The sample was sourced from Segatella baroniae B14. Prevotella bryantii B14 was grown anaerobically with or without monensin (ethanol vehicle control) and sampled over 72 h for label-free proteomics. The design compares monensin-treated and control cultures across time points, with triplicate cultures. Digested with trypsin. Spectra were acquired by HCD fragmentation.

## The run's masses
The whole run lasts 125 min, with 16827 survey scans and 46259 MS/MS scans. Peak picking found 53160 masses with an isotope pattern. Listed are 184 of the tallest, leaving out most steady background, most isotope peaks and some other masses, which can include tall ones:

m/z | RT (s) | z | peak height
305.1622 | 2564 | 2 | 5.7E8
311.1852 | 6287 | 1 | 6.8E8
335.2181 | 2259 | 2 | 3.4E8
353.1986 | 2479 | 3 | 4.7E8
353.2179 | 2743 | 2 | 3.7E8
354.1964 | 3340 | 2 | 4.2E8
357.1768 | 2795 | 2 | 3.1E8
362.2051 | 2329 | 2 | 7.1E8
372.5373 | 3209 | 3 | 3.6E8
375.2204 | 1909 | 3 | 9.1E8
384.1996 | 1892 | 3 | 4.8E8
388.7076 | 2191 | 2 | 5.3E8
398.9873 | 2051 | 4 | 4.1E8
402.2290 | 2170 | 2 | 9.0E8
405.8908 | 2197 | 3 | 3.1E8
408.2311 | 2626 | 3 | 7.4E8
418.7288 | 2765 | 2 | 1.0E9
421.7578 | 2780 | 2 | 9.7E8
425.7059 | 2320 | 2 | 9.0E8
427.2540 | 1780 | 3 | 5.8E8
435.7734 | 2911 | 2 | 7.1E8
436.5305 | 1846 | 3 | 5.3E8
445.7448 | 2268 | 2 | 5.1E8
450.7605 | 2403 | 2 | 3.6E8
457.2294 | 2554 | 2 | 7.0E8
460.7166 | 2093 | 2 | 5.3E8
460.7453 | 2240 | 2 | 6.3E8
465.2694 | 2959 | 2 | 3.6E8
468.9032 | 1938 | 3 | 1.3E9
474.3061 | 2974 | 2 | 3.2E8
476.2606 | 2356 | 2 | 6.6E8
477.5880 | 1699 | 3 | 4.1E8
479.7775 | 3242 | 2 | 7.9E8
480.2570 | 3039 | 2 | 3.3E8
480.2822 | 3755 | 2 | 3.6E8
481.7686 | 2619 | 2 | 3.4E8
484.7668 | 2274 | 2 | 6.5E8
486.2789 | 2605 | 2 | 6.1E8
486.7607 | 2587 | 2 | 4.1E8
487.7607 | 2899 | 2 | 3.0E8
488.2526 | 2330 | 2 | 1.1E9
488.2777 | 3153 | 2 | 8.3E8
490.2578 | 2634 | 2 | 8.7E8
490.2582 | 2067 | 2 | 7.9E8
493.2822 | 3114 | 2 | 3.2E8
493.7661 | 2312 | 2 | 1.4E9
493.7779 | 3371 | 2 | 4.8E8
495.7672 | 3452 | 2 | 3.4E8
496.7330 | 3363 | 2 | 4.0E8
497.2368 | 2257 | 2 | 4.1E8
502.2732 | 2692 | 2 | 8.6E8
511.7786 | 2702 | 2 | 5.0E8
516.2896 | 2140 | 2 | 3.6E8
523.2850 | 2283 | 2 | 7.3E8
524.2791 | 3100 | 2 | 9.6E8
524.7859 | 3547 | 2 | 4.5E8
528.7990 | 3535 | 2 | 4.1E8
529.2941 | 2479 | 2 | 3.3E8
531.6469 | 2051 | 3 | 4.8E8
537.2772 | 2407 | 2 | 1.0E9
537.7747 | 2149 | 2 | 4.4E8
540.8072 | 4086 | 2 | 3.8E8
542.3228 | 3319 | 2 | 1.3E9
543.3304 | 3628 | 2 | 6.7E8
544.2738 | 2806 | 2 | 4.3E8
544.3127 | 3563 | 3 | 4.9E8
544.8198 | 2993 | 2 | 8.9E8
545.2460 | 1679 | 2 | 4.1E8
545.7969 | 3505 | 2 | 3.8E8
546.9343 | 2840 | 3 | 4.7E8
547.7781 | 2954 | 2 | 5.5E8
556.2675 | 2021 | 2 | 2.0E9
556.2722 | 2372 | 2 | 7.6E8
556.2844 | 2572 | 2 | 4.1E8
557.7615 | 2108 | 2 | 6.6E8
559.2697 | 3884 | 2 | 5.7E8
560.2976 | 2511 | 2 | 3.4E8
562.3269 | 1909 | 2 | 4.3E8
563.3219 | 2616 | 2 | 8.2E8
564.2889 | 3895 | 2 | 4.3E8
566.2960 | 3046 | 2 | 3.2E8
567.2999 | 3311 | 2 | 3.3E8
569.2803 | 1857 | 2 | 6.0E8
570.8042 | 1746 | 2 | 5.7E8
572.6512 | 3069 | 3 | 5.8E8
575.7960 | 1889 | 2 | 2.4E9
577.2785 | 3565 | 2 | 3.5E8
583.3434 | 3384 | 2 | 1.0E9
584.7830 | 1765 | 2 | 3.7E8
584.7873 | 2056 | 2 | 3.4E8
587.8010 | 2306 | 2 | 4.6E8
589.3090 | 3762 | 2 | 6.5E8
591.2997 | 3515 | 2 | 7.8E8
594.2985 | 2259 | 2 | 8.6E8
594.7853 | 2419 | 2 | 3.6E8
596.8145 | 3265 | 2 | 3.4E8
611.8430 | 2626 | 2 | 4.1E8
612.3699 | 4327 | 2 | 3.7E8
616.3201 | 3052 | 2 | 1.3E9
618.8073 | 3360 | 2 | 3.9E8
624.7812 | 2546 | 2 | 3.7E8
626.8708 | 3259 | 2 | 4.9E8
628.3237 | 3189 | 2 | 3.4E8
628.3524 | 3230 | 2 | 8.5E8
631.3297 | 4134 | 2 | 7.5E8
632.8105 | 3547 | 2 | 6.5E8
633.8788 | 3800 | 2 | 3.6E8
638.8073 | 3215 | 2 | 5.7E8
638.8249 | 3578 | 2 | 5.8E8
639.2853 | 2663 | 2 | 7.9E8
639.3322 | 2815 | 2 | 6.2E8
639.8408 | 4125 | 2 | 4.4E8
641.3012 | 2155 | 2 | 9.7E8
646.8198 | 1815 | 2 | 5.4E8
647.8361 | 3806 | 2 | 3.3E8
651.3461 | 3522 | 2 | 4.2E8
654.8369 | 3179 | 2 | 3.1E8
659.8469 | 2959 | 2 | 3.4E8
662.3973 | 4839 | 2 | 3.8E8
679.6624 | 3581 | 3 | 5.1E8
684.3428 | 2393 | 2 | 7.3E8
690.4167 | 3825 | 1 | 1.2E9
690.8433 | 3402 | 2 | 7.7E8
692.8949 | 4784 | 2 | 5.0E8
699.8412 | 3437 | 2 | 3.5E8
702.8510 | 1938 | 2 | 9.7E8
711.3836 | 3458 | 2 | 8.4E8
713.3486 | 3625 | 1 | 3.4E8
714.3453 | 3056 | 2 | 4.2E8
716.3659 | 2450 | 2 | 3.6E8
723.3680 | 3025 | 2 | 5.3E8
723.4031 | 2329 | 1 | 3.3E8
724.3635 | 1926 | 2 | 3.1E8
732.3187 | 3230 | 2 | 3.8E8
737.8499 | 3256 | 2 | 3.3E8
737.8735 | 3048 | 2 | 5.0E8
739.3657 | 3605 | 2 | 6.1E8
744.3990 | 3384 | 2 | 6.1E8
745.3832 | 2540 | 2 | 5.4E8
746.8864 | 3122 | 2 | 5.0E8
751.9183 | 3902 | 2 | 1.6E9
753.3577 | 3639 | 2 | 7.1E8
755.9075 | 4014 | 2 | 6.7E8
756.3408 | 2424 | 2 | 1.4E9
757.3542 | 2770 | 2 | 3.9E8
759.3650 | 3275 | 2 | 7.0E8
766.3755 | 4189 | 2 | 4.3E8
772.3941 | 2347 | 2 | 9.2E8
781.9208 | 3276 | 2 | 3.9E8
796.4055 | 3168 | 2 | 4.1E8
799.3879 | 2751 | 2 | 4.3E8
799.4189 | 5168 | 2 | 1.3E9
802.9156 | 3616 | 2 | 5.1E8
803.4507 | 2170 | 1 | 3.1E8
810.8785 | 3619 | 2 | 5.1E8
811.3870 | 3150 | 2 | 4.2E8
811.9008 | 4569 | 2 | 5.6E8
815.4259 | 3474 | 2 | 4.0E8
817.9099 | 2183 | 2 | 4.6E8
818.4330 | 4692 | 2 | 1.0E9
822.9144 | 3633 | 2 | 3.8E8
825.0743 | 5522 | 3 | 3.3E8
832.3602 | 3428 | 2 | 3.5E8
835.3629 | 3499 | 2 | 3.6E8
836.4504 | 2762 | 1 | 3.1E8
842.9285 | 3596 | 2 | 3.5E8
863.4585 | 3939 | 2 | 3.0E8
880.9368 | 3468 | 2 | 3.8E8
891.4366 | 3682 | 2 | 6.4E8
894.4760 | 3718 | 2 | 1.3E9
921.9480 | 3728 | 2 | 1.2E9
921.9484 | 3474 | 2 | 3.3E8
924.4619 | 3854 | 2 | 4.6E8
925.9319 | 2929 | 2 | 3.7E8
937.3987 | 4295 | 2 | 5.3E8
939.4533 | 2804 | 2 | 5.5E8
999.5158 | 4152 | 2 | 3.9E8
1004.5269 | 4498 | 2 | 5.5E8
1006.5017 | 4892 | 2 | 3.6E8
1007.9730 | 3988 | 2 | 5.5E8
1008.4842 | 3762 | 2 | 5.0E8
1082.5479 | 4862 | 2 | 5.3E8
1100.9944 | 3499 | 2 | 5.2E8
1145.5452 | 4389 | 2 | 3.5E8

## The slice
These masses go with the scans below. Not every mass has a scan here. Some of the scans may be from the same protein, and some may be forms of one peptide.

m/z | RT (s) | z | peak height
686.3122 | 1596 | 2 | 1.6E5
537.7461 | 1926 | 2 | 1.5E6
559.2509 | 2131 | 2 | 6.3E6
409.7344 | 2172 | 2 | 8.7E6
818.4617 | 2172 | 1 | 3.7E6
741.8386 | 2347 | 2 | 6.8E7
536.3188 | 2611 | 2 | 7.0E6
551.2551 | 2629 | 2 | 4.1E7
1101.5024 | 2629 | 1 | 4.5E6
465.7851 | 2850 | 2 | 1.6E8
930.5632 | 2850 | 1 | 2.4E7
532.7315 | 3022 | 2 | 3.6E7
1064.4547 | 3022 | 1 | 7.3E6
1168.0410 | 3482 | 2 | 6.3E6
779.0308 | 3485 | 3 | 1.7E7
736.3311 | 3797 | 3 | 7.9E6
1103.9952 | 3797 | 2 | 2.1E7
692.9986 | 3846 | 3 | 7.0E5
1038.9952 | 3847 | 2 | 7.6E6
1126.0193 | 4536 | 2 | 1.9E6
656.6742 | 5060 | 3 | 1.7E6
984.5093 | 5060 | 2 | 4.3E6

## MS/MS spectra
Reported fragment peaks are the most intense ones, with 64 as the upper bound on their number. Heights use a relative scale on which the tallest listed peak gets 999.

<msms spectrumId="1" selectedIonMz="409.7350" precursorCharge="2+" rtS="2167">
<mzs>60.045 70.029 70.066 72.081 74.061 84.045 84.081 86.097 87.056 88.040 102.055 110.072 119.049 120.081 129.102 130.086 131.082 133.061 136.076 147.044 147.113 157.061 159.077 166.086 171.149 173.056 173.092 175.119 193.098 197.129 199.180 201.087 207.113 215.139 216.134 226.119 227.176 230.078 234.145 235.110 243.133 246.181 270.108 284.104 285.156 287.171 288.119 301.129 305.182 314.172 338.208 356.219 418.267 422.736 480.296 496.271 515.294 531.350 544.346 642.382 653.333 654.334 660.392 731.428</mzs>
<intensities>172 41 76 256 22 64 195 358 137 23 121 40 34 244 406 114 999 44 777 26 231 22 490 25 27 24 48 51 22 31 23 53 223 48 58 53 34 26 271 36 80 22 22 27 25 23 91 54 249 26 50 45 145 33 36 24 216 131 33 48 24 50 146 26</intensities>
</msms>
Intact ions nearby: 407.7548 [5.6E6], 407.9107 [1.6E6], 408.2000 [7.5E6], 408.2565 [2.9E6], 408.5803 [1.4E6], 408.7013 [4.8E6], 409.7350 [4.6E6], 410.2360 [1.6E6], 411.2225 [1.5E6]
Peptide call: SAELLASK (prob. 99%)
From: RagB/SusD domain protein (PBR_1733, D8DW12, Segatella baroniae)
Annotated peaks: a1 at 60.045, imm E-H2O at 84.045, imm K-NH3 at 84.081, imm L/I at 86.097, imm E at 102.055, y1-H2O at 129.102, y1-NH3 at 130.086, a2 at 131.082, y1 at 147.113, b2 at 159.077, int(AE-CO) at 173.092, int(LL-CO) at 199.180, int(AE) at 201.087, int(EL-CO) at 215.139, y2-H2O at 216.134, int(LL) at 227.176, y2 at 234.145, int(EL) at 243.133, b3-H2O at 270.108, y3-H2O at 287.171, b3 at 288.119, y3 at 305.182, int(AEL) at 314.172, int(ELL-H2O) at 338.208, int(ELL) at 356.219, y4 at 418.267, y5 at 531.350, y6-H2O at 642.382, y6 at 660.392, y7 at 731.428

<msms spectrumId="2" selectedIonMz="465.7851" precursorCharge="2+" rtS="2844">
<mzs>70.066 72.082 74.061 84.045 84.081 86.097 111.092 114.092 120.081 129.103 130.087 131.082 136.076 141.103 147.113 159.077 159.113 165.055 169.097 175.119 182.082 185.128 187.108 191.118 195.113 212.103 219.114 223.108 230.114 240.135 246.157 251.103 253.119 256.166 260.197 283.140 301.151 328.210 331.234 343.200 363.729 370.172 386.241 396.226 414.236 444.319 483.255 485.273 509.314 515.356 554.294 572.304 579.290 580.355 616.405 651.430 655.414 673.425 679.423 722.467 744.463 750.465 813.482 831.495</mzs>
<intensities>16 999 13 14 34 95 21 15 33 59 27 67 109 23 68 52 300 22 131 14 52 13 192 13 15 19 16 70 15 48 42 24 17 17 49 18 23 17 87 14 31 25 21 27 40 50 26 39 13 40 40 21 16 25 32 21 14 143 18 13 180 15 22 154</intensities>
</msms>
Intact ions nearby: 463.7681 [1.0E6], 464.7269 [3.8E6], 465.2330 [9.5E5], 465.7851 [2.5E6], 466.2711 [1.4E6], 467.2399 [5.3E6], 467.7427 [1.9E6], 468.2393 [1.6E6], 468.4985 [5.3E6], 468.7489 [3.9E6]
Peptide call: VSAGTALALK (prob. 99%)
From: RagB/SusD domain protein (PBR_1733, D8DW12, Segatella baroniae)
Annotated peaks: imm V at 72.082, imm T at 74.061, imm K-NH3 at 84.081, imm L/I at 86.097, y1-H2O at 129.103, y1-NH3 at 130.087, int(SA-CO) at 131.082, y1 at 147.113, int(SA) at 159.077, a2 at 159.113, b2-H2O at 169.097, int(AL) at 185.128, b2 at 187.108, int(AGT-H2O) at 212.103, int(AGT) at 230.114, b3-H2O at 240.135, int(ALA) at 256.166, y2 at 260.197, int(AGTA) at 301.151, y7-H2O^2+ at 328.210, y3 at 331.234, int(GTAL) at 343.200, y8-H2O^2+ at 363.729, y4 at 444.319, y5 at 515.356, y6 at 616.405, y7-H2O at 655.414, y7 at 673.425, y8 at 744.463, y9-H2O at 813.482, y9 at 831.495

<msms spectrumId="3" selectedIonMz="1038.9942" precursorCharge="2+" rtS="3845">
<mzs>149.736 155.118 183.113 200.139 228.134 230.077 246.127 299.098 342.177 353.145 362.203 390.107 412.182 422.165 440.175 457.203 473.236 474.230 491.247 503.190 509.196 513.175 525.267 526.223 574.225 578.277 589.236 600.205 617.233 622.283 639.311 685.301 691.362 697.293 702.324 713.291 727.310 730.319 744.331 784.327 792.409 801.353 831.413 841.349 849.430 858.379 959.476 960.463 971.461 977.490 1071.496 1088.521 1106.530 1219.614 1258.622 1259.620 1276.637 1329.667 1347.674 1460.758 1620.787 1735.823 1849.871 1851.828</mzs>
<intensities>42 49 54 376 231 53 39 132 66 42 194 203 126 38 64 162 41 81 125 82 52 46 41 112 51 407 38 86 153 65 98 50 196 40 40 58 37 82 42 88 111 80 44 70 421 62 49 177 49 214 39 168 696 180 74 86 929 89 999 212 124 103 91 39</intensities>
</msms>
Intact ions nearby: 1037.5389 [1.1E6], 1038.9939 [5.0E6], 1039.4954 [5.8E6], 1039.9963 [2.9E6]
Peptide call: NINDC(+57.02)IAGIEQGTLSESQK (prob. 99%)
From: RagB/SusD domain protein (PBR_1733, D8DW12, Segatella baroniae)
Annotated peaks: a2 at 200.139, b2 at 228.134, int(ND) at 230.077, b3 at 342.177, y3 at 362.203, int(NDC(+57.02)) at 390.107, b4-NH3 at 440.175, b4 at 457.203, y4-H2O at 473.236, y4 at 491.247, int(INDC(+57.02)) at 503.190, y5 at 578.277, a5 at 589.236, b5-NH3 at 600.205, b5 at 617.233, y6 at 691.362, a6 at 702.324, b6-NH3 at 713.291, b6 at 730.319, b7-NH3 at 784.327, y7 at 792.409, b7 at 801.353, y8-H2O at 831.413, b8-NH3 at 841.349, y8 at 849.430, b8 at 858.379, y9-H2O at 959.476, y9-NH3 at 960.463, b9 at 971.461, y9 at 977.490, y10-H2O at 1088.521, y10 at 1106.530, y11 at 1219.614, y12-H2O at 1258.622, y12-NH3 at 1259.620, y12 at 1276.637, y13-H2O at 1329.667, y13 at 1347.674, y14 at 1460.758, y15 at 1620.787, y16 at 1735.823, y17 at 1849.871

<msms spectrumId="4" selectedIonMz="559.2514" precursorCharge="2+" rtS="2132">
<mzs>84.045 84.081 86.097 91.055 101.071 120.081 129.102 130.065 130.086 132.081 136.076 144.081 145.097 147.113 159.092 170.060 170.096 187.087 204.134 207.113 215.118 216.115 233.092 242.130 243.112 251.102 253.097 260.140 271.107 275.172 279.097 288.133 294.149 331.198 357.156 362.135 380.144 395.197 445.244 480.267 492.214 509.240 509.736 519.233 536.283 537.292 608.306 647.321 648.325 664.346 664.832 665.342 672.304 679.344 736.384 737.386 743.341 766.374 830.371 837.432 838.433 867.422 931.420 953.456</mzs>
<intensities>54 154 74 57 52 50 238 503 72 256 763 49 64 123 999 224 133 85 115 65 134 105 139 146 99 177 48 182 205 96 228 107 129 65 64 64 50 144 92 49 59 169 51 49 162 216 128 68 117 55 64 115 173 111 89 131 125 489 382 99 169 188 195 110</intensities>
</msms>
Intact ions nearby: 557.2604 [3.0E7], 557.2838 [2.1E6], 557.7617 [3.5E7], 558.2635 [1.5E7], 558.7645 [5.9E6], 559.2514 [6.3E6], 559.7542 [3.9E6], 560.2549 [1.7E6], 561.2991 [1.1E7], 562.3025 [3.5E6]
Peptide call: WTSAYNTM(+15.99)K (prob. 99%)
From: RagB/SusD domain protein (PBR_1733, D8DW12, Segatella baroniae)
Annotated peaks: imm K-NH3 at 84.081, y1-H2O at 129.102, y1-NH3 at 130.086, imm Y at 136.076, y1 at 147.113, imm W at 159.092, a2 at 260.140, b2 at 288.133, y2 at 294.149, y3-CH4SO at 331.198, b3-H2O at 357.156, y3 at 395.197, y4-CH4SO at 445.244, y4-NH3 at 492.214, y4 at 509.240, y5-CH4SO at 608.306, y5 at 672.304, y6-CH4SO at 679.344, y6 at 743.341, y7-CH4SO at 766.374, y7 at 830.371, y8-CH4SO at 867.422, y8 at 931.420
Likely co-fragmented peptide: YDTAQGGFAGK, 2+, precursor 557.76. Ions: y2 at 204.134, y3 at 275.172, b2 at 279.097, b3 at 380.144, y6 at 536.283, y7 at 664.346

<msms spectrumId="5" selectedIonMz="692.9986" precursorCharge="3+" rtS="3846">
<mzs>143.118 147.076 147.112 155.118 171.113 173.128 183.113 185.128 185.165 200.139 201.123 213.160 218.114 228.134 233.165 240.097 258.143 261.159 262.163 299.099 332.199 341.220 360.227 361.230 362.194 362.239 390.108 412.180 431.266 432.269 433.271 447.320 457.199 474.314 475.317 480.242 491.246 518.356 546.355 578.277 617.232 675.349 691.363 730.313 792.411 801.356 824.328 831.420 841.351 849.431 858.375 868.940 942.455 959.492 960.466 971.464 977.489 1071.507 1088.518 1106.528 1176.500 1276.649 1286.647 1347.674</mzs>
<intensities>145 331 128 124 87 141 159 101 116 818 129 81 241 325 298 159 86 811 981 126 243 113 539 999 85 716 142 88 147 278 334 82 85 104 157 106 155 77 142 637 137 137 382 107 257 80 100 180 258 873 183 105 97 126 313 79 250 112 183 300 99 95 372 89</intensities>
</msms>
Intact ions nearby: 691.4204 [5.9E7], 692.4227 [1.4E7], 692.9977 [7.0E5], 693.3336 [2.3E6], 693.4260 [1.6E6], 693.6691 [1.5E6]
The same neutral mass as scan 3, in a different charge state and at about the same time. Recurring here: that scan's y5, y6, y7, y8, y9, y10, y12 and y13.
Peptide call: NINDC(+57.02)IAGIEQGTLSESQK (prob. 99%)
From: RagB/SusD domain protein (PBR_1733, D8DW12, Segatella baroniae)
Annotated peaks: int(GI-CO) at 143.118, y1 at 147.112, int(GI) at 171.113, int(LS-CO) at 173.128, int(LS-H2O) at 183.113, int(IA) at 185.128, a2 at 200.139, int(LS) at 201.123, b2 at 228.134, y2-NH3 at 258.143, int(NDC(+57.02)) at 390.108, b4 at 457.199, y9-H2O^2+ at 480.242, y4 at 491.246, y5 at 578.277, b5 at 617.232, y6 at 691.363, b6 at 730.313, y7 at 792.411, b7 at 801.356, y8-H2O at 831.420, b8-NH3 at 841.351, y8 at 849.431, b8 at 858.375, y9-NH3 at 960.466, b9 at 971.464, y9 at 977.489, y10-H2O at 1088.518, y10 at 1106.528, y12 at 1276.649, y13 at 1347.674

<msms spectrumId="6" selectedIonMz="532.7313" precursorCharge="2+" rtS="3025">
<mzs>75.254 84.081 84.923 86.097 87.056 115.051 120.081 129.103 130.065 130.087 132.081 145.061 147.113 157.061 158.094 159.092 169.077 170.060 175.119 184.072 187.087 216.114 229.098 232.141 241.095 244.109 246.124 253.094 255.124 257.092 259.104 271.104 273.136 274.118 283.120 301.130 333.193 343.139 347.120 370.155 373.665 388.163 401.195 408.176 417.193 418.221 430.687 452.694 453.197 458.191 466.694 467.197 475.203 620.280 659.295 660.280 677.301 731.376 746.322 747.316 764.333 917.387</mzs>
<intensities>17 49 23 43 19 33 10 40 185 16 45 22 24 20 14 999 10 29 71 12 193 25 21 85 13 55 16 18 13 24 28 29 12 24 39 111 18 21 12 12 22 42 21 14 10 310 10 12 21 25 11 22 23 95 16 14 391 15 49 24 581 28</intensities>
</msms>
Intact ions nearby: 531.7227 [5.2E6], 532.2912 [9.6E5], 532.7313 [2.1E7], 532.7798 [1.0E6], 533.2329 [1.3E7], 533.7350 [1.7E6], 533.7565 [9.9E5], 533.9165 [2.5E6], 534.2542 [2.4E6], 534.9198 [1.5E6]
Peptide call: GGWSGSDWGR (prob. 99%)
From: RagB/SusD domain protein (PBR_1733, D8DW12, Segatella baroniae)
Annotated peaks: a2 at 87.056, b2 at 115.051, int(SG) at 145.061, y1-NH3 at 158.094, imm W at 159.092, y1 at 175.119, int(GW-CO) at 216.114, y2 at 232.141, int(GW) at 244.109, int(WS-CO) at 246.124, a3 at 273.136, int(WS) at 274.118, b3-H2O at 283.120, b3 at 301.130, int(SGSD) at 347.120, b4-H2O at 370.155, y7-H2O^2+ at 373.665, b4 at 388.163, y3-NH3 at 401.195, y3 at 418.221, y8-NH3^2+ at 467.197, y5 at 620.280, y6-H2O at 659.295, y6-NH3 at 660.280, y6 at 677.301, y7-H2O at 746.322, y7 at 764.333

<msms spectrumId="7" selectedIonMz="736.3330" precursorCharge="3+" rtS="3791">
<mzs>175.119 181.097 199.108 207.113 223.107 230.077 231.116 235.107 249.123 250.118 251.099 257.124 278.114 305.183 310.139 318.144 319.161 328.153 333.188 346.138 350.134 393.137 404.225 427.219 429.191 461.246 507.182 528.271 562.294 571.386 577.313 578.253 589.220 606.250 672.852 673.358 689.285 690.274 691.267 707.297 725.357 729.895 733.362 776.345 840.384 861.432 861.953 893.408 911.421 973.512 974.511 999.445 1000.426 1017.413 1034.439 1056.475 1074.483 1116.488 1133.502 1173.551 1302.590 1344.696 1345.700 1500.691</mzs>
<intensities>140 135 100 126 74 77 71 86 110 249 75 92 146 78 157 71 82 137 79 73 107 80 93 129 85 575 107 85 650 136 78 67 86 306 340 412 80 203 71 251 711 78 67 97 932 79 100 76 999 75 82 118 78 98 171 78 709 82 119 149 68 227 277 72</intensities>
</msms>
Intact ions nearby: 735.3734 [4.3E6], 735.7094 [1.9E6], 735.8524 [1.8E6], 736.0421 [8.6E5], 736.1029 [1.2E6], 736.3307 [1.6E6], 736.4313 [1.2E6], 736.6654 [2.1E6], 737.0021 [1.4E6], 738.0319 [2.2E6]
Peptide call: NYDNVTPTEVYADYTGASAR (prob. 99%)
From: RagB/SusD domain protein (PBR_1733, D8DW12, Segatella baroniae)
Annotated peaks: y1 at 175.119, int(TP-H2O) at 181.097, int(TP) at 199.108, int(YA-CO) at 207.113, int(DN) at 230.077, int(YA) at 235.107, a2 at 250.118, b2 at 278.114, int(PTE-H2O) at 310.139, int(PTE) at 328.153, y3 at 333.188, int(YAD) at 350.134, b3 at 393.137, y4 at 404.225, int(PTEV) at 427.219, y5 at 461.246, b4 at 507.182, y6 at 562.294, a5 at 578.253, b5-NH3 at 589.220, b5 at 606.250, b6-H2O at 689.285, b6-NH3 at 690.274, b6 at 707.297, y7 at 725.357, y8 at 840.384, y9-H2O at 893.408, y9 at 911.421, b9-NH3 at 1017.413, b9 at 1034.439, y10-H2O at 1056.475, y10 at 1074.483, b10-NH3 at 1116.488, b10 at 1133.502, y11 at 1173.551, y12 at 1302.590, y14 at 1500.691

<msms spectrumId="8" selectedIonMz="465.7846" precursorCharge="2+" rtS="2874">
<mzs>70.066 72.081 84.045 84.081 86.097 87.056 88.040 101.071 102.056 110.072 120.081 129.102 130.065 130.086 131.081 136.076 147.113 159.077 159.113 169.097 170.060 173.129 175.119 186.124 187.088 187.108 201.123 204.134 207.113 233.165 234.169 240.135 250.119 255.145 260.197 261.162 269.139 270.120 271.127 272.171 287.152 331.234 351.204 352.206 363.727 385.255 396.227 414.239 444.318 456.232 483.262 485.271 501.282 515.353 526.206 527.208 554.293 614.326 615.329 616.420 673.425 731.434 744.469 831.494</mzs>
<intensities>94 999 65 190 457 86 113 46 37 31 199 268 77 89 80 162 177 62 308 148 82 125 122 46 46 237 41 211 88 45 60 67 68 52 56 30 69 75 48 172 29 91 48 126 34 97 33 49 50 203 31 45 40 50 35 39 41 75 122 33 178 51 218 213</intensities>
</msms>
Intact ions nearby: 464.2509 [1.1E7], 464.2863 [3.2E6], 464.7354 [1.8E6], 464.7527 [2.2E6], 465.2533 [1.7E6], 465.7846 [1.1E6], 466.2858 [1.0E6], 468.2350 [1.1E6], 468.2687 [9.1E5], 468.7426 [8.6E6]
Same precursor as scan 2. Recurring here: scan 2's b2, y1, y2, y3, y4, y5, y7 and y9.
Peptide call: VSAGTALALK (prob. 99%)
From: RagB/SusD domain protein (PBR_1733, D8DW12, Segatella baroniae)
Annotated peaks: imm V at 72.081, imm K-NH3 at 84.081, imm L/I at 86.097, y1-H2O at 129.102, y1-NH3 at 130.086, int(SA-CO) at 131.081, y1 at 147.113, int(SA) at 159.077, a2 at 159.113, b2-H2O at 169.097, b2 at 187.108, b3-H2O at 240.135, y2 at 260.197, y3 at 331.234, y8-H2O^2+ at 363.727, y4 at 444.318, y5 at 515.353, y7 at 673.425, y9 at 831.494

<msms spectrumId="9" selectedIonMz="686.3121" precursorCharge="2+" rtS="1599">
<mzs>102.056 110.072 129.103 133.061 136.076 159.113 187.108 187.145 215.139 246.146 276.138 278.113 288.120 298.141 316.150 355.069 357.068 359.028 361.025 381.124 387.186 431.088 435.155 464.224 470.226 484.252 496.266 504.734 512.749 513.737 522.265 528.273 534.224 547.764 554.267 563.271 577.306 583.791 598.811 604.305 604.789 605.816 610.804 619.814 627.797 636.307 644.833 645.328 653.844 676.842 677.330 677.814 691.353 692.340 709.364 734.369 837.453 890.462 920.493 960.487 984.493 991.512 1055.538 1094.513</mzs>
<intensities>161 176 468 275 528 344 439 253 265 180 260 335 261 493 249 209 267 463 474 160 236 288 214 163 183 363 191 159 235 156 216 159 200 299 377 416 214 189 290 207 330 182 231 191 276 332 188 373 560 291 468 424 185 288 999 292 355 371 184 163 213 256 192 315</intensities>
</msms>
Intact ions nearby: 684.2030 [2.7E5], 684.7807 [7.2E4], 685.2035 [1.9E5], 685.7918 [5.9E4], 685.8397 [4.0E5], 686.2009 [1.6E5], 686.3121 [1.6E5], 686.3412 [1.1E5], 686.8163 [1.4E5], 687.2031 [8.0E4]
Peptide call: YNCTGVKDEQSK (prob. 70%); something else (prob. 30%)
From: RagB/SusD domain protein (PBR_1733, D8DW12, Segatella baroniae), if the peptide is right
Annotated peaks: imm E at 102.056, y1-H2O at 129.103, imm Y at 136.076, b2 at 278.113, b3 at 381.124, y9^2+ at 496.266, y10^2+ at 547.764, y11^2+ at 604.789, p-NH3^2+ at 677.814, y6 at 734.369, y8 at 890.462, y9 at 991.512, y10 at 1094.513

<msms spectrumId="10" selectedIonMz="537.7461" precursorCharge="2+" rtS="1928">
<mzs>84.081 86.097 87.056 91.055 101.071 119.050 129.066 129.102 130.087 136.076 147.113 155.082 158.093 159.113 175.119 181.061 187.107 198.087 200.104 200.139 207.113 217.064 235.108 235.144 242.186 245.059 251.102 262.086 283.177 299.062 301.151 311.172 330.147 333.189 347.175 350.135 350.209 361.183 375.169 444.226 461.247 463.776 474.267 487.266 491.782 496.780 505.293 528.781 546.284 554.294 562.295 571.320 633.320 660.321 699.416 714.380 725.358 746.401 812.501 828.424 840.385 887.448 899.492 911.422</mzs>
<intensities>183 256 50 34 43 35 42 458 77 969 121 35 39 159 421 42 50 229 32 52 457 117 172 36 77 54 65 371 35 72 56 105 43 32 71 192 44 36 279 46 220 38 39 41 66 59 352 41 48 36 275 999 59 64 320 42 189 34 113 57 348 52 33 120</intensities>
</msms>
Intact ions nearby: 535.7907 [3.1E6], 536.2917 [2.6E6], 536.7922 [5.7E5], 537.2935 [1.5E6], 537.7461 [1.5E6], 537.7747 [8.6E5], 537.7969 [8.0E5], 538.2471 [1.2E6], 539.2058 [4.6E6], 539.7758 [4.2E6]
Against scan 7, this peptide measures about 1132.50 Da lighter. Shared peaks include that scan's y1, y3, y5, y6, y7, y8 and y9.
Peptide call: YADYTGASAR (prob. 99%)
From: RagB/SusD domain protein (PBR_1733, D8DW12, Segatella baroniae)
Annotated peaks: imm Y at 136.076, y1-NH3 at 158.093, y1 at 175.119, a2 at 207.113, b2 at 235.108, y3 at 333.189, b3 at 350.135, y5 at 461.247, y6 at 562.295, y7 at 725.358, y8 at 840.385, y9 at 911.422

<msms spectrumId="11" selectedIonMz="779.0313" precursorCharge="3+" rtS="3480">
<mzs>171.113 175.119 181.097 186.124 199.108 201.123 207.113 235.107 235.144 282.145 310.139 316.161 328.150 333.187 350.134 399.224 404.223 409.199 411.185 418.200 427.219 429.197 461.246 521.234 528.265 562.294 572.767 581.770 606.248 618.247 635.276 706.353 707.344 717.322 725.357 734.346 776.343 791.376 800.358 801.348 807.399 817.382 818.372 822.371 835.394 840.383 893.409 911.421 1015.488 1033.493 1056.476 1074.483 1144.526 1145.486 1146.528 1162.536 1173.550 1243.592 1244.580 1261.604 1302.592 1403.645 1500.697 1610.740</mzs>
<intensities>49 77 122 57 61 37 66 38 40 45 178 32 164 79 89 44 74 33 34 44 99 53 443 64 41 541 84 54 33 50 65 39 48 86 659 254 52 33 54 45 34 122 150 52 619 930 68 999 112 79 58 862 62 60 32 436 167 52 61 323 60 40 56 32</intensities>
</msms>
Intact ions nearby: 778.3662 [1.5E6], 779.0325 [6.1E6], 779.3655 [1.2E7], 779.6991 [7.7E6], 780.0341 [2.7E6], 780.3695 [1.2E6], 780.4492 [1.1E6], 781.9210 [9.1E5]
Compared with scan 7, this peptide measures about 128.09 Da heavier. The peaks in common include scan 7's y6, y7, y8, y9, y10, y11, y12 and y14. Shifted by that mass: that scan's b3 to 521.234 (b4 here), b4 to 635.276 (b5 here), b5 to 734.346 (b6 here), b6 to 835.394 (b7 here), b9 to 1162.536 (b10 here).
Peptide call: KNYDNVTPTEVYADYTGASAR (prob. 99%)
From: RagB/SusD domain protein (PBR_1733, D8DW12, Segatella baroniae)
Annotated peaks: int(TP-CO) at 171.113, y1 at 175.119, int(TP-H2O) at 181.097, int(TP) at 199.108, int(VT) at 201.123, int(YA-CO) at 207.113, int(YA) at 235.107, int(PTE-H2O) at 310.139, y3-NH3 at 316.161, int(PTE) at 328.150, y3 at 333.187, int(YAD) at 350.134, int(VTPT) at 399.224, y4 at 404.223, b7-H2O^2+ at 409.199, b7^2+ at 418.200, int(PTEV) at 427.219, int(TPTE) at 429.197, y5 at 461.246, b4 at 521.234, y6 at 562.294, b10-H2O^2+ at 572.767, b10^2+ at 581.770, b5-NH3 at 618.247, b5 at 635.276, a6 at 706.353, y7-H2O at 707.344, b6-NH3 at 717.322, y7 at 725.357, b6 at 734.346, a7 at 807.399, b7-H2O at 817.382, b7-NH3 at 818.372, y8-H2O at 822.371, b7 at 835.394, y8 at 840.383, y9-H2O at 893.409, y9 at 911.421, b9-H2O at 1015.488, b9 at 1033.493, y10-H2O at 1056.476, y10 at 1074.483, b10-H2O at 1144.526, b10 at 1162.536, y11 at 1173.550, b11-H2O at 1243.592, b11-NH3 at 1244.580, b11 at 1261.604, y12 at 1302.592, y13 at 1403.645, y14 at 1500.697, b14 at 1610.740

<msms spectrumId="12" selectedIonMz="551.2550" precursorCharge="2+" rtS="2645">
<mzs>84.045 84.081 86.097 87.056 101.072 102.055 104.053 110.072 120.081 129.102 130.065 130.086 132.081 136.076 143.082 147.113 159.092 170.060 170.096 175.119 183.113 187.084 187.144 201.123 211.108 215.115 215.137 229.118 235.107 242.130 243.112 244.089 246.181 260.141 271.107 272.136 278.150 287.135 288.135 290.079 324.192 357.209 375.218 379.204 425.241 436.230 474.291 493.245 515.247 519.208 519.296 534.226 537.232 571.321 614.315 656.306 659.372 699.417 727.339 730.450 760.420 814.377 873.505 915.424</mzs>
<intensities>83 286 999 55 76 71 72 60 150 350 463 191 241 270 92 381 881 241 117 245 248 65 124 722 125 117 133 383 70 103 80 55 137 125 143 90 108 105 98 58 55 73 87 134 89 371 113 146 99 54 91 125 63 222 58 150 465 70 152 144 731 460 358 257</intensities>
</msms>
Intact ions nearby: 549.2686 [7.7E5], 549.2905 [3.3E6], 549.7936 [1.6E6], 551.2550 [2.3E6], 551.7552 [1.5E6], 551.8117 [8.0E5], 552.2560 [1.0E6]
Against scan 4, this peptide measures about 15.99 Da lighter. The peaks in common include that scan's b2 and y1. Shifted by that mass: scan 4's y2 to 278.150, y3 to 379.204, y4 to 493.245, y5 to 656.306, y6 to 727.339.
Peptide call: WTSAYNTMK (prob. 99%)
From: RagB/SusD domain protein (PBR_1733, D8DW12, Segatella baroniae)
Annotated peaks: imm K-NH3 at 84.081, imm N at 87.056, imm M at 104.053, y1-H2O at 129.102, y1-NH3 at 130.086, imm Y at 136.076, y1 at 147.113, imm W at 159.092, a2 at 260.141, y2 at 278.150, b2 at 288.135, y3 at 379.204, y4 at 493.245, y5 at 656.306, y6 at 727.339, y7 at 814.377, y8 at 915.424

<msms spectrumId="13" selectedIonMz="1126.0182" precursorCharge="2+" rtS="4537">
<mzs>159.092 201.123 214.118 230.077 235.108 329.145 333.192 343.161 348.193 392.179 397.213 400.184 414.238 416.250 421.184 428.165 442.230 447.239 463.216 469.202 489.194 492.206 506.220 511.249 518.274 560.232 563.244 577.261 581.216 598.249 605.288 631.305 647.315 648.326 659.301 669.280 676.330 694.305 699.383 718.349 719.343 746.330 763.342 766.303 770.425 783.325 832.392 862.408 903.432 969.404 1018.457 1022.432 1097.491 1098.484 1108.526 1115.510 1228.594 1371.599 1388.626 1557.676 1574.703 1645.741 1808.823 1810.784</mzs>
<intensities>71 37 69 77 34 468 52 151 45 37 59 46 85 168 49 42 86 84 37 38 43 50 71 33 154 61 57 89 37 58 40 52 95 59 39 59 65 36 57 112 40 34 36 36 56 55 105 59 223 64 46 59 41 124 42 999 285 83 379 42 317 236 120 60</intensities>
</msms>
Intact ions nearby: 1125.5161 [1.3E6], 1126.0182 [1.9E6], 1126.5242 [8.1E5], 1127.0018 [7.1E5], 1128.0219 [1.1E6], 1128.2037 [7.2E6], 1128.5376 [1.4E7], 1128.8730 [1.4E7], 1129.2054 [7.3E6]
Peptide call: VNDIYAWC(+57.02)LPDANAEANWK selected as M+1 (prob. 99%)
From: RagB/SusD domain protein (PBR_1733, D8DW12, Segatella baroniae)
Annotated peaks: imm W at 159.092, b2 at 214.118, int(ND) at 230.077, int(YA) at 235.108, b3 at 329.145, y2 at 333.192, int(NDI) at 343.161, int(IYA) at 348.193, int(DIY) at 392.179, int(YAW) at 421.184, b4 at 442.230, y3 at 447.239, int(DIYA) at 463.216, int(PDANA) at 469.202, int(NDIY) at 506.220, y4 at 518.274, int(YAWC(+57.02)) at 581.216, int(PDANAE) at 598.249, b5 at 605.288, y5 at 647.315, b6-NH3 at 659.301, b6 at 676.330, y6 at 718.349, y7 at 832.392, b7 at 862.408, y8 at 903.432, y9 at 1018.457, b8 at 1022.432, y10-H2O at 1097.491, y10-NH3 at 1098.484, y10 at 1115.510, y11 at 1228.594, y12-NH3 at 1371.599, y12 at 1388.626, y13-NH3 at 1557.676, y13 at 1574.703, y14 at 1645.741

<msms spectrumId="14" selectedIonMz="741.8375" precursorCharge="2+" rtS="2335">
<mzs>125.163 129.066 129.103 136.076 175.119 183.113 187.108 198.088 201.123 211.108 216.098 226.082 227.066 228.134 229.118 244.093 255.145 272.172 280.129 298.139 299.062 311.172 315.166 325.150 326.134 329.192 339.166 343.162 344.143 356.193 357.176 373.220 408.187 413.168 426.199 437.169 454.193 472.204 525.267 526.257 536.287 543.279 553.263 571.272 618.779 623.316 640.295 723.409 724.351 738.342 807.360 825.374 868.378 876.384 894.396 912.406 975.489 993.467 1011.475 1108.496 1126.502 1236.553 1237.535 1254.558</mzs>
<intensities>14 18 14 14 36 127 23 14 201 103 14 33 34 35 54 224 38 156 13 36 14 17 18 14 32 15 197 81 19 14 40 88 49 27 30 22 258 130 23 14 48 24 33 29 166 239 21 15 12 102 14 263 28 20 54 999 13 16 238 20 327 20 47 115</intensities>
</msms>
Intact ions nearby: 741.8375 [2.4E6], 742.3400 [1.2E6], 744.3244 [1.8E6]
Peptide call: EVQDVSSDSYTPR (prob. 99%)
From: RagB/SusD domain protein (PBR_1733, D8DW12, Segatella baroniae)
Annotated peaks: imm Y at 136.076, y1 at 175.119, int(VS) at 187.108, a2 at 201.123, b2-H2O at 211.108, int(QD-CO) at 216.098, int(VQ) at 228.134, b2 at 229.118, int(QD) at 244.093, y2-NH3 at 255.145, y2 at 272.172, b3-H2O at 339.166, int(VQD) at 343.162, y3-NH3 at 356.193, b3 at 357.176, y3 at 373.220, b4-H2O at 454.193, b4 at 472.204, y4 at 536.287, a5 at 543.279, b5-H2O at 553.263, b5 at 571.272, y11-H2O^2+ at 618.779, y5 at 623.316, b6-H2O at 640.295, y6 at 738.342, y7-H2O at 807.360, y7 at 825.374, y8-H2O at 894.396, y8 at 912.406, y9-H2O at 993.467, y9 at 1011.475, y10-H2O at 1108.496, y10 at 1126.502, y11-H2O at 1236.553, y11-NH3 at 1237.535, y11 at 1254.558

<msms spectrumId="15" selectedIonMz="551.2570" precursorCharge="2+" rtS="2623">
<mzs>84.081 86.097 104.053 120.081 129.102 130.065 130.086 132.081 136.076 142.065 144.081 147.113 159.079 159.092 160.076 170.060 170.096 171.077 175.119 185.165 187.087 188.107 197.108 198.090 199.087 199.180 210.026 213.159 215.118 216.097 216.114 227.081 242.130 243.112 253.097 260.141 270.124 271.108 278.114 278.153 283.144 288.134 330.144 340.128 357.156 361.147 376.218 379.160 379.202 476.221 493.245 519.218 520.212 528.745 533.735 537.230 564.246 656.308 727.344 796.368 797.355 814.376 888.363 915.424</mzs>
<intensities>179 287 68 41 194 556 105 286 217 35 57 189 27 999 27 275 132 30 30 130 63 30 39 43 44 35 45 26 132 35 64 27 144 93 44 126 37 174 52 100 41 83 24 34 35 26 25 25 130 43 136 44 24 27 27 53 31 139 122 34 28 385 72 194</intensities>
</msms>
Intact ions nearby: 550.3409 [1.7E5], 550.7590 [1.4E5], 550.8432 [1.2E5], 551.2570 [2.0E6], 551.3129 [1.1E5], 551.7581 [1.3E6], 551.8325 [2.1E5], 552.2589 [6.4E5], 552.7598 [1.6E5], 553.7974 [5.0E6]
Same precursor as scan 12 and at about the same time. Shared peaks include scan 12's y1, y2, y3, y4, y5, y6, y7 and y8.
Peptide call: WTSAYNTMK (prob. 99%)
From: RagB/SusD domain protein (PBR_1733, D8DW12, Segatella baroniae)
Annotated peaks: imm K-NH3 at 84.081, imm M at 104.053, y1-H2O at 129.102, y1-NH3 at 130.086, imm Y at 136.076, y1 at 147.113, imm W at 159.092, int(NT) at 216.097, a2 at 260.141, b2-H2O at 270.124, int(YN) at 278.114, y2 at 278.153, b2 at 288.134, b3-H2O at 357.156, int(YNT) at 379.160, y3 at 379.202, y4-NH3 at 476.221, y4 at 493.245, y5 at 656.308, y6 at 727.344, y7-H2O at 796.368, y7-NH3 at 797.355, y7 at 814.376, y8 at 915.424

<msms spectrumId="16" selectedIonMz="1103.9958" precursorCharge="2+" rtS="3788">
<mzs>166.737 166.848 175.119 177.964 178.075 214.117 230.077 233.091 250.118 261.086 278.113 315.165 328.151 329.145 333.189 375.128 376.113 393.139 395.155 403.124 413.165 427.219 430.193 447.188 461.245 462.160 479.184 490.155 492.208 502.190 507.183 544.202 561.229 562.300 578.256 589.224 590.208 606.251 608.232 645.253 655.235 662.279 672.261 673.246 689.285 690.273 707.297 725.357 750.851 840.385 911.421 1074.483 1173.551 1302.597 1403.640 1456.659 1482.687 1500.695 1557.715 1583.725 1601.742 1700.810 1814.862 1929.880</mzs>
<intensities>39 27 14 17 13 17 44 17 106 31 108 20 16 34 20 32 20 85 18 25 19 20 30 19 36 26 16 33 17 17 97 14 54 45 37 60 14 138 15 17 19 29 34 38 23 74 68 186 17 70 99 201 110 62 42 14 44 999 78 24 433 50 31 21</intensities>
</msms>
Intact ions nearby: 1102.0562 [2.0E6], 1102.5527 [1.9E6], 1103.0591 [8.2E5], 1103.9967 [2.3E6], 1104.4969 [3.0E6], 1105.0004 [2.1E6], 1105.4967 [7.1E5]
The same neutral mass as scan 7, at another charge and at about the same time. Recurring here: that scan's y5, y7, y8, y9, y10, y11, y12 and y14.
Peptide call: NYDNVTPTEVYADYTGASAR (prob. 99%)
From: RagB/SusD domain protein (PBR_1733, D8DW12, Segatella baroniae)
Annotated peaks: y1 at 175.119, int(NV) at 214.117, int(DN) at 230.077, a2 at 250.118, b2-NH3 at 261.086, b2 at 278.113, int(NVT) at 315.165, int(PTE) at 328.151, int(DNV) at 329.145, y3 at 333.189, b3-H2O at 375.128, b3-NH3 at 376.113, b3 at 393.139, int(PTEV) at 427.219, int(DNVT) at 430.193, y5 at 461.245, b4-NH3 at 490.155, int(YDNV) at 492.208, b4 at 507.183, a5 at 578.256, b5-NH3 at 589.224, b5 at 606.251, b6-H2O at 689.285, b6-NH3 at 690.273, b6 at 707.297, y7 at 725.357, y14^2+ at 750.851, y8 at 840.385, y9 at 911.421, y10 at 1074.483, y11 at 1173.551, y12 at 1302.597, y13 at 1403.640, y14-H2O at 1482.687, y14 at 1500.695, y15-H2O at 1583.725, y15 at 1601.742, y16 at 1700.810, y17 at 1814.862, y18 at 1929.880

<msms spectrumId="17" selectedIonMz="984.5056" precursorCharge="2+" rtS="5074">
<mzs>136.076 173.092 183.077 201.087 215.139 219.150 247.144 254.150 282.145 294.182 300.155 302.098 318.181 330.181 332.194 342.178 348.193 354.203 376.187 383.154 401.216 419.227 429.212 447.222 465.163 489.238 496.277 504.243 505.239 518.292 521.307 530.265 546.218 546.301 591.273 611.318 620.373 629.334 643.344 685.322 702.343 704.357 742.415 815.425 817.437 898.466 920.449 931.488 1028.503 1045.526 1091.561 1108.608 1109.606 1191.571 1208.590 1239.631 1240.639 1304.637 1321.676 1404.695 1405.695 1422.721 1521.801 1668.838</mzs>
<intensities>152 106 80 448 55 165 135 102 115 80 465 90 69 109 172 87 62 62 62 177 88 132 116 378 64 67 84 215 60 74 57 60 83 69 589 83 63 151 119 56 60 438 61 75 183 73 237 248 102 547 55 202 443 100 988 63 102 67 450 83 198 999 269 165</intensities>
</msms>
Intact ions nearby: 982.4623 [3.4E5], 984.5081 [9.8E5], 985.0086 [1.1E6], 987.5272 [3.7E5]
Peptide call: EAVFVTLYNNLLSGDGQK (prob. 99%)
From: RagB/SusD domain protein (PBR_1733, D8DW12, Segatella baroniae)
Annotated peaks: imm Y at 136.076, a2 at 173.092, b2-H2O at 183.077, b2 at 201.087, int(TL) at 215.139, int(VF-CO) at 219.150, int(VF) at 247.144, b3-H2O at 282.145, b3 at 300.155, int(AVF) at 318.181, int(FVT-H2O) at 330.181, y3 at 332.194, int(NNL) at 342.178, int(FVT) at 348.193, a4 at 419.227, b4-H2O at 429.212, b4 at 447.222, y5 at 504.243, int(LYNN) at 505.239, y6 at 591.273, b6-H2O at 629.334, y7 at 704.357, b7-H2O at 742.415, y8 at 817.437, y9 at 931.488, y10-NH3 at 1028.503, y10 at 1045.526, y11-NH3 at 1191.571, y11 at 1208.590, y12-NH3 at 1304.637, y12 at 1321.676, y13-H2O at 1404.695, y13-NH3 at 1405.695, y13 at 1422.721, b14 at 1521.801, y15 at 1668.838

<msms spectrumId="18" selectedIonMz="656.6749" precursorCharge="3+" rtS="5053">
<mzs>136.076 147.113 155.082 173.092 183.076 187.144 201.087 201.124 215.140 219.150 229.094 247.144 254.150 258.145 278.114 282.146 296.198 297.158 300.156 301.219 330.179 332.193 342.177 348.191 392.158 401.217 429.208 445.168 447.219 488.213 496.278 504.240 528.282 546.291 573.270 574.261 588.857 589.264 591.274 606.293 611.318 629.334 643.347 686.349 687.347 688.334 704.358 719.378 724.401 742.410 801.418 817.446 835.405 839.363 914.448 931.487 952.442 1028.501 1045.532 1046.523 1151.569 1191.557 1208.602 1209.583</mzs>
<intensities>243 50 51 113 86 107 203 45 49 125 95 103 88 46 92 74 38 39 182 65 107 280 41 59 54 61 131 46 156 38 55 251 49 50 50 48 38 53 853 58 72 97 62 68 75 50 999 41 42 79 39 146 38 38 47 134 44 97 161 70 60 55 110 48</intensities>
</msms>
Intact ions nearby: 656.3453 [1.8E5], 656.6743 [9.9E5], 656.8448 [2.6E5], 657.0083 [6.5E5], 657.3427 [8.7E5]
Same neutral mass as scan 17, in a different charge state and at about the same time. The peaks in common include that scan's y3, y5, y6, y7, y8, y9, y10 and y11.
Peptide call: EAVFVTLYNNLLSGDGQK (prob. 99%)
From: RagB/SusD domain protein (PBR_1733, D8DW12, Segatella baroniae)
Annotated peaks: imm Y at 136.076, y1 at 147.113, a2 at 173.092, b2-H2O at 183.076, int(TL-CO) at 187.144, b2 at 201.087, int(VT) at 201.124, int(TL) at 215.140, int(VF-CO) at 219.150, int(NN) at 229.094, int(VF) at 247.144, y2-NH3 at 258.145, int(YN) at 278.114, b3-H2O at 282.146, b3 at 300.156, int(FVT-H2O) at 330.179, y3 at 332.193, int(NNL) at 342.177, int(FVT) at 348.191, int(YNN) at 392.158, b4-H2O at 429.208, b4 at 447.219, y5 at 504.240, b5-H2O at 528.282, b5 at 546.291, y6-H2O at 573.270, y6 at 591.274, b6-H2O at 629.334, y7-H2O at 686.349, y7 at 704.358, b7-H2O at 742.410, y8 at 817.446, y9-NH3 at 914.448, y9 at 931.487, y10-NH3 at 1028.501, y10 at 1045.532, b10 at 1151.569, y11-NH3 at 1191.557, y11 at 1208.602

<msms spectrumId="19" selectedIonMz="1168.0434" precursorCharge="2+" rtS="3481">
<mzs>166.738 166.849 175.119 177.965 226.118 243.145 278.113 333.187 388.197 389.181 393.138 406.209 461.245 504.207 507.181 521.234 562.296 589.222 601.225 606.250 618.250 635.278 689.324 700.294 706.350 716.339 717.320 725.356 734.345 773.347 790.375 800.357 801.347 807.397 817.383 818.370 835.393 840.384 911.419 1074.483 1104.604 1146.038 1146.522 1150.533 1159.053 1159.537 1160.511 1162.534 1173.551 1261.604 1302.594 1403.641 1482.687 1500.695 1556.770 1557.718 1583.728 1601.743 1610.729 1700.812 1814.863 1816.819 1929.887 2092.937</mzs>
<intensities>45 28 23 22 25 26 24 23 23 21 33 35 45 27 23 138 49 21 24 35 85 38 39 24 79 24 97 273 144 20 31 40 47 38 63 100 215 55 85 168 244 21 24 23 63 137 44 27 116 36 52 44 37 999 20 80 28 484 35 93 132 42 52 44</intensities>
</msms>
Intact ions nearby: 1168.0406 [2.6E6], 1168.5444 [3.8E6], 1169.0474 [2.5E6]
The same neutral mass as scan 11, at another charge and at about the same time. Recurring here: scan 11's y7, y8, y9, y10, y11, y12, y13 and y14.
Peptide call: KNYDNVTPTEVYADYTGASAR (prob. 98%)
From: RagB/SusD domain protein (PBR_1733, D8DW12, Segatella baroniae)
Annotated peaks: y1 at 175.119, b2-NH3 at 226.118, b2 at 243.145, int(NY) at 278.113, y3 at 333.187, b3-H2O at 388.197, b3-NH3 at 389.181, int(NYD) at 393.138, b3 at 406.209, y5 at 461.245, b4-NH3 at 504.207, int(NYDN) at 507.181, b4 at 521.234, y6 at 562.296, b5-NH3 at 618.250, b5 at 635.278, a6 at 706.350, b6-H2O at 716.339, b6-NH3 at 717.320, y7 at 725.356, b6 at 734.345, a7 at 807.397, b7-H2O at 817.383, b7-NH3 at 818.370, b7 at 835.393, y8 at 840.384, y9 at 911.419, y10 at 1074.483, p-NH3^2+ at 1159.537, b10 at 1162.534, y11 at 1173.551, b11 at 1261.604, y12 at 1302.594, y13 at 1403.641, y14-H2O at 1482.687, y14 at 1500.695, y15-H2O at 1583.728, y15 at 1601.743, b14 at 1610.729, y16 at 1700.812, y17 at 1814.863, y18 at 1929.887, y19 at 2092.937

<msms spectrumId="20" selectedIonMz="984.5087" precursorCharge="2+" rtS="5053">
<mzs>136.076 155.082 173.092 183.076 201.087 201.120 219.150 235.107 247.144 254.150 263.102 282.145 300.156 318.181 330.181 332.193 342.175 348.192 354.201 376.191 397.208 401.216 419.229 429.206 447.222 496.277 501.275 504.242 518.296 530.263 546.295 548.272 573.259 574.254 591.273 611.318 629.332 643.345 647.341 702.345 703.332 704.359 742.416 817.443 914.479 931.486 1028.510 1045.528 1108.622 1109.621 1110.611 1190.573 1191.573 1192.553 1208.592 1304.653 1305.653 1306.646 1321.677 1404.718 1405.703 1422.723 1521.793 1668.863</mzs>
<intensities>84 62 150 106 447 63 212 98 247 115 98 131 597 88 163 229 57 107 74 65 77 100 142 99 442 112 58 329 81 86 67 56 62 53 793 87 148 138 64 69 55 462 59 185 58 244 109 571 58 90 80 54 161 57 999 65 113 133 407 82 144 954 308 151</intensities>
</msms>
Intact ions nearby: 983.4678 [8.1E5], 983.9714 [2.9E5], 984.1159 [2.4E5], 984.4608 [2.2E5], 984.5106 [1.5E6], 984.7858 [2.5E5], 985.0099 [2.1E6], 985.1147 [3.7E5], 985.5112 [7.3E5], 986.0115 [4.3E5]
The same neutral mass as scan 18, at another charge and at about the same time. Recurring here: scan 18's y3, y5, y6, y7, y8, y9, y10 and y11.
Peptide call: EAVFVTLYNNLLSGDGQK (prob. 99%)
From: RagB/SusD domain protein (PBR_1733, D8DW12, Segatella baroniae)
Annotated peaks: imm Y at 136.076, a2 at 173.092, b2-H2O at 183.076, b2 at 201.087, int(VF-CO) at 219.150, int(VF) at 247.144, b3-H2O at 282.145, b3 at 300.156, int(AVF) at 318.181, int(FVT-H2O) at 330.181, y3 at 332.193, int(NNL) at 342.175, int(FVT) at 348.192, a4 at 419.229, y4-H2O at 429.206, b4 at 447.222, y5 at 504.242, a5 at 518.296, b5 at 546.295, y6-H2O at 573.259, y6 at 591.273, b6-H2O at 629.332, b6 at 647.341, y7 at 704.359, b7-H2O at 742.416, y8 at 817.443, y9 at 931.486, y10-NH3 at 1028.510, y10 at 1045.528, y11-H2O at 1190.573, y11-NH3 at 1191.573, y11 at 1208.592, y12-NH3 at 1304.653, y12 at 1321.677, y13-H2O at 1404.718, y13-NH3 at 1405.703, y13 at 1422.723, b14 at 1521.793, y15 at 1668.863

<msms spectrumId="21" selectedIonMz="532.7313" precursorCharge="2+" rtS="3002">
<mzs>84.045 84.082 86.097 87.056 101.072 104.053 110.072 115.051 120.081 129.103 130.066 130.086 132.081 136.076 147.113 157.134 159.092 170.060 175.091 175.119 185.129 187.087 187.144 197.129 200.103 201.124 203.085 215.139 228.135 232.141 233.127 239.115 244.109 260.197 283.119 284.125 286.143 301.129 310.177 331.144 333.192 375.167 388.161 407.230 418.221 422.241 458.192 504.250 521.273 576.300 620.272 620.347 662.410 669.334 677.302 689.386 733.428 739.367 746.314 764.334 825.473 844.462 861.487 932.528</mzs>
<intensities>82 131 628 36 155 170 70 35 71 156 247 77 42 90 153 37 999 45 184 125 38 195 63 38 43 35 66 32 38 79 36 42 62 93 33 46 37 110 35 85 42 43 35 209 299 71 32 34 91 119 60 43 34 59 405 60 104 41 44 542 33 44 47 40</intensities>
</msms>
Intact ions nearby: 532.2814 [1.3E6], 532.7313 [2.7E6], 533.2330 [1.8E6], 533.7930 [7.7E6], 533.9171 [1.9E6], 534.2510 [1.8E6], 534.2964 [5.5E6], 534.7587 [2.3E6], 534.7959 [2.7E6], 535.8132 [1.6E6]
Same precursor as scan 6 and at about the same time. Recurring here: that scan's b2, b3, b4, y1, y2, y3, y6 and y7.
Peptide call: GGWSGSDWGR (prob. 99%)
From: RagB/SusD domain protein (PBR_1733, D8DW12, Segatella baroniae)
Annotated peaks: a2 at 87.056, b2 at 115.051, imm W at 159.092, y1 at 175.119, y2 at 232.141, b3-H2O at 283.119, b3 at 301.129, int(GWS) at 331.144, b4 at 388.161, y3 at 418.221, y6 at 677.302, y7 at 764.334

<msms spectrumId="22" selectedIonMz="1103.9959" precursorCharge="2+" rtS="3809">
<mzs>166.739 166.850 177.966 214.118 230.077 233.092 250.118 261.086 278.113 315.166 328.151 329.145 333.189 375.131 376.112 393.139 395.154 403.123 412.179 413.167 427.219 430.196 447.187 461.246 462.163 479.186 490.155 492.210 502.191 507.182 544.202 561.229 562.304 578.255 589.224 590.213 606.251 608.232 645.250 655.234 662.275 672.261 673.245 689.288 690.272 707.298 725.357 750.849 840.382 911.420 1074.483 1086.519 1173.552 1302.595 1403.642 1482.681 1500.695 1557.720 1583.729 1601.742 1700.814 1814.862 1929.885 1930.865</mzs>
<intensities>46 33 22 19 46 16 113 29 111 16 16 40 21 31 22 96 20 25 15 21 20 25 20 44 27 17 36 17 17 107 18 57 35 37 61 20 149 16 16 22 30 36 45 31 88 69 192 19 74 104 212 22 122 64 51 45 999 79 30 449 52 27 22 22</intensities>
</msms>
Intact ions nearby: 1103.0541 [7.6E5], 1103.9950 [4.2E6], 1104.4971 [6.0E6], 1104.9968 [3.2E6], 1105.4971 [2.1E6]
Same neutral mass as scan 7, in a different charge state and at about the same time. Recurring here: that scan's y5, y7, y8, y9, y10, y11, y12 and y14.
Peptide call: NYDNVTPTEVYADYTGASAR (prob. 99%)
From: RagB/SusD domain protein (PBR_1733, D8DW12, Segatella baroniae)
Annotated peaks: int(NV) at 214.118, int(DN) at 230.077, a2 at 250.118, b2-NH3 at 261.086, b2 at 278.113, int(NVT) at 315.166, int(PTE) at 328.151, int(DNV) at 329.145, y3 at 333.189, b3-H2O at 375.131, b3-NH3 at 376.112, b3 at 393.139, int(PTEV) at 427.219, int(DNVT) at 430.196, y5 at 461.246, a4 at 479.186, b4-NH3 at 490.155, int(YDNV) at 492.210, b4 at 507.182, a5 at 578.255, b5-NH3 at 589.224, b5 at 606.251, b6-H2O at 689.288, b6-NH3 at 690.272, b6 at 707.298, y7 at 725.357, y14^2+ at 750.849, y8 at 840.382, y9 at 911.420, y10 at 1074.483, y11 at 1173.552, y12 at 1302.595, y13 at 1403.642, y14-H2O at 1482.681, y14 at 1500.695, y15-H2O at 1583.729, y15 at 1601.742, y16 at 1700.814, y17 at 1814.862, y18 at 1929.885

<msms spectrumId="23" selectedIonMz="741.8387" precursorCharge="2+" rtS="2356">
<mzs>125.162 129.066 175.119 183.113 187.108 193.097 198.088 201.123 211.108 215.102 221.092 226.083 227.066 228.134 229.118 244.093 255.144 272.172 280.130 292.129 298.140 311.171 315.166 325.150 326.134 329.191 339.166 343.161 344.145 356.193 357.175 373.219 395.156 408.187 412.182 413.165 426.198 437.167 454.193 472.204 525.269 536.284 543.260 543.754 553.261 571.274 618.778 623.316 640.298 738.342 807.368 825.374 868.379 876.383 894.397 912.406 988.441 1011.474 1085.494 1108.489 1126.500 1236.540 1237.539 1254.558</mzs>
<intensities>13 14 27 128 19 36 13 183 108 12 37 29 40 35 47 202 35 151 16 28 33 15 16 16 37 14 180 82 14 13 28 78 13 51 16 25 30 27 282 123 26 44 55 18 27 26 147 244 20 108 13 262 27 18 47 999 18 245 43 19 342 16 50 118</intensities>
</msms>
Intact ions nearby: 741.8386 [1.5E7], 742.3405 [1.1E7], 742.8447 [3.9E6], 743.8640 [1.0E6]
Same precursor as scan 14 and at about the same time. The peaks in common include that scan's y4, y5, y6, y7, y8, y9, y10 and y11.
Peptide call: EVQDVSSDSYTPR (prob. 99%)
From: RagB/SusD domain protein (PBR_1733, D8DW12, Segatella baroniae)
Annotated peaks: y1 at 175.119, int(VS) at 187.108, a2 at 201.123, b2-H2O at 211.108, int(DV) at 215.102, int(VQ) at 228.134, b2 at 229.118, int(QD) at 244.093, y2-NH3 at 255.144, y2 at 272.172, b3-H2O at 339.166, int(VQD) at 343.161, y3-NH3 at 356.193, b3 at 357.175, y3 at 373.219, b4-H2O at 454.193, b4 at 472.204, y4 at 536.284, b5-H2O at 553.261, b5 at 571.274, y11-H2O^2+ at 618.778, y5 at 623.316, b6-H2O at 640.298, y6 at 738.342, y7-H2O at 807.368, y7 at 825.374, y8-H2O at 894.397, y8 at 912.406, y9 at 1011.474, y10-H2O at 1108.489, y10 at 1126.500, y11-H2O at 1236.540, y11-NH3 at 1237.539, y11 at 1254.558

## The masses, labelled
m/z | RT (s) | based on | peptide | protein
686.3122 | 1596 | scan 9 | YNCTGVKDEQSK (uncertain) | RagB/SusD domain protein (D8DW12), if the peptide is right
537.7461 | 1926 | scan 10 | YADYTGASAR | RagB/SusD domain protein (D8DW12)
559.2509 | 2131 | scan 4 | WTSAYNTM(+15.99)K | RagB/SusD domain protein (D8DW12)
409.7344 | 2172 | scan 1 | SAELLASK | RagB/SusD domain protein (D8DW12)
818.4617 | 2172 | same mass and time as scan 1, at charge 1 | SAELLASK | RagB/SusD domain protein (D8DW12)
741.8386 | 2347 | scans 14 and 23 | EVQDVSSDSYTPR | RagB/SusD domain protein (D8DW12)
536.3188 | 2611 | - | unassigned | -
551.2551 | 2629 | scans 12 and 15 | WTSAYNTMK | RagB/SusD domain protein (D8DW12)
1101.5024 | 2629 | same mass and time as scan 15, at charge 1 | WTSAYNTMK | RagB/SusD domain protein (D8DW12)
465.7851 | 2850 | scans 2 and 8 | VSAGTALALK | RagB/SusD domain protein (D8DW12)
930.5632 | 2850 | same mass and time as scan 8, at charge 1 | VSAGTALALK | RagB/SusD domain protein (D8DW12)
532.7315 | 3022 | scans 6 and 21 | GGWSGSDWGR | RagB/SusD domain protein (D8DW12)
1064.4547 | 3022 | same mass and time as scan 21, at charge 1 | GGWSGSDWGR | RagB/SusD domain protein (D8DW12)
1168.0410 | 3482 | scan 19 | KNYDNVTPTEVYADYTGASAR | RagB/SusD domain protein (D8DW12)
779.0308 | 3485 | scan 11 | KNYDNVTPTEVYADYTGASAR | RagB/SusD domain protein (D8DW12)
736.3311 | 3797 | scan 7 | NYDNVTPTEVYADYTGASAR | RagB/SusD domain protein (D8DW12)
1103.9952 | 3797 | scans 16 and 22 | NYDNVTPTEVYADYTGASAR | RagB/SusD domain protein (D8DW12)
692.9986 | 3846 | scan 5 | NINDC(+57.02)IAGIEQGTLSESQK | RagB/SusD domain protein (D8DW12)
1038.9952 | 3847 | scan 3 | NINDC(+57.02)IAGIEQGTLSESQK | RagB/SusD domain protein (D8DW12)
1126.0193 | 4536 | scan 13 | VNDIYAWC(+57.02)LPDANAEANWK selected as M+1 | RagB/SusD domain protein (D8DW12)
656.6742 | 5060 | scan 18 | EAVFVTLYNNLLSGDGQK | RagB/SusD domain protein (D8DW12)
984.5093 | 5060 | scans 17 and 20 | EAVFVTLYNNLLSGDGQK | RagB/SusD domain protein (D8DW12)

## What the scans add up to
- Scans 1, 2, 3, 4, 5, 6, 7, 8, 10, 11, 12, 13, 14, 15, 16, 17, 18, 19, 20, 21, 22 and 23: 11 peptides of RagB/SusD domain protein (PBR_1733, D8DW12, Segatella baroniae). These scans cover residues 18-57, 115-133, 163-175, 192-219, 240-248 and 284-301 of its 715 residues. Scan 9 may belong here too.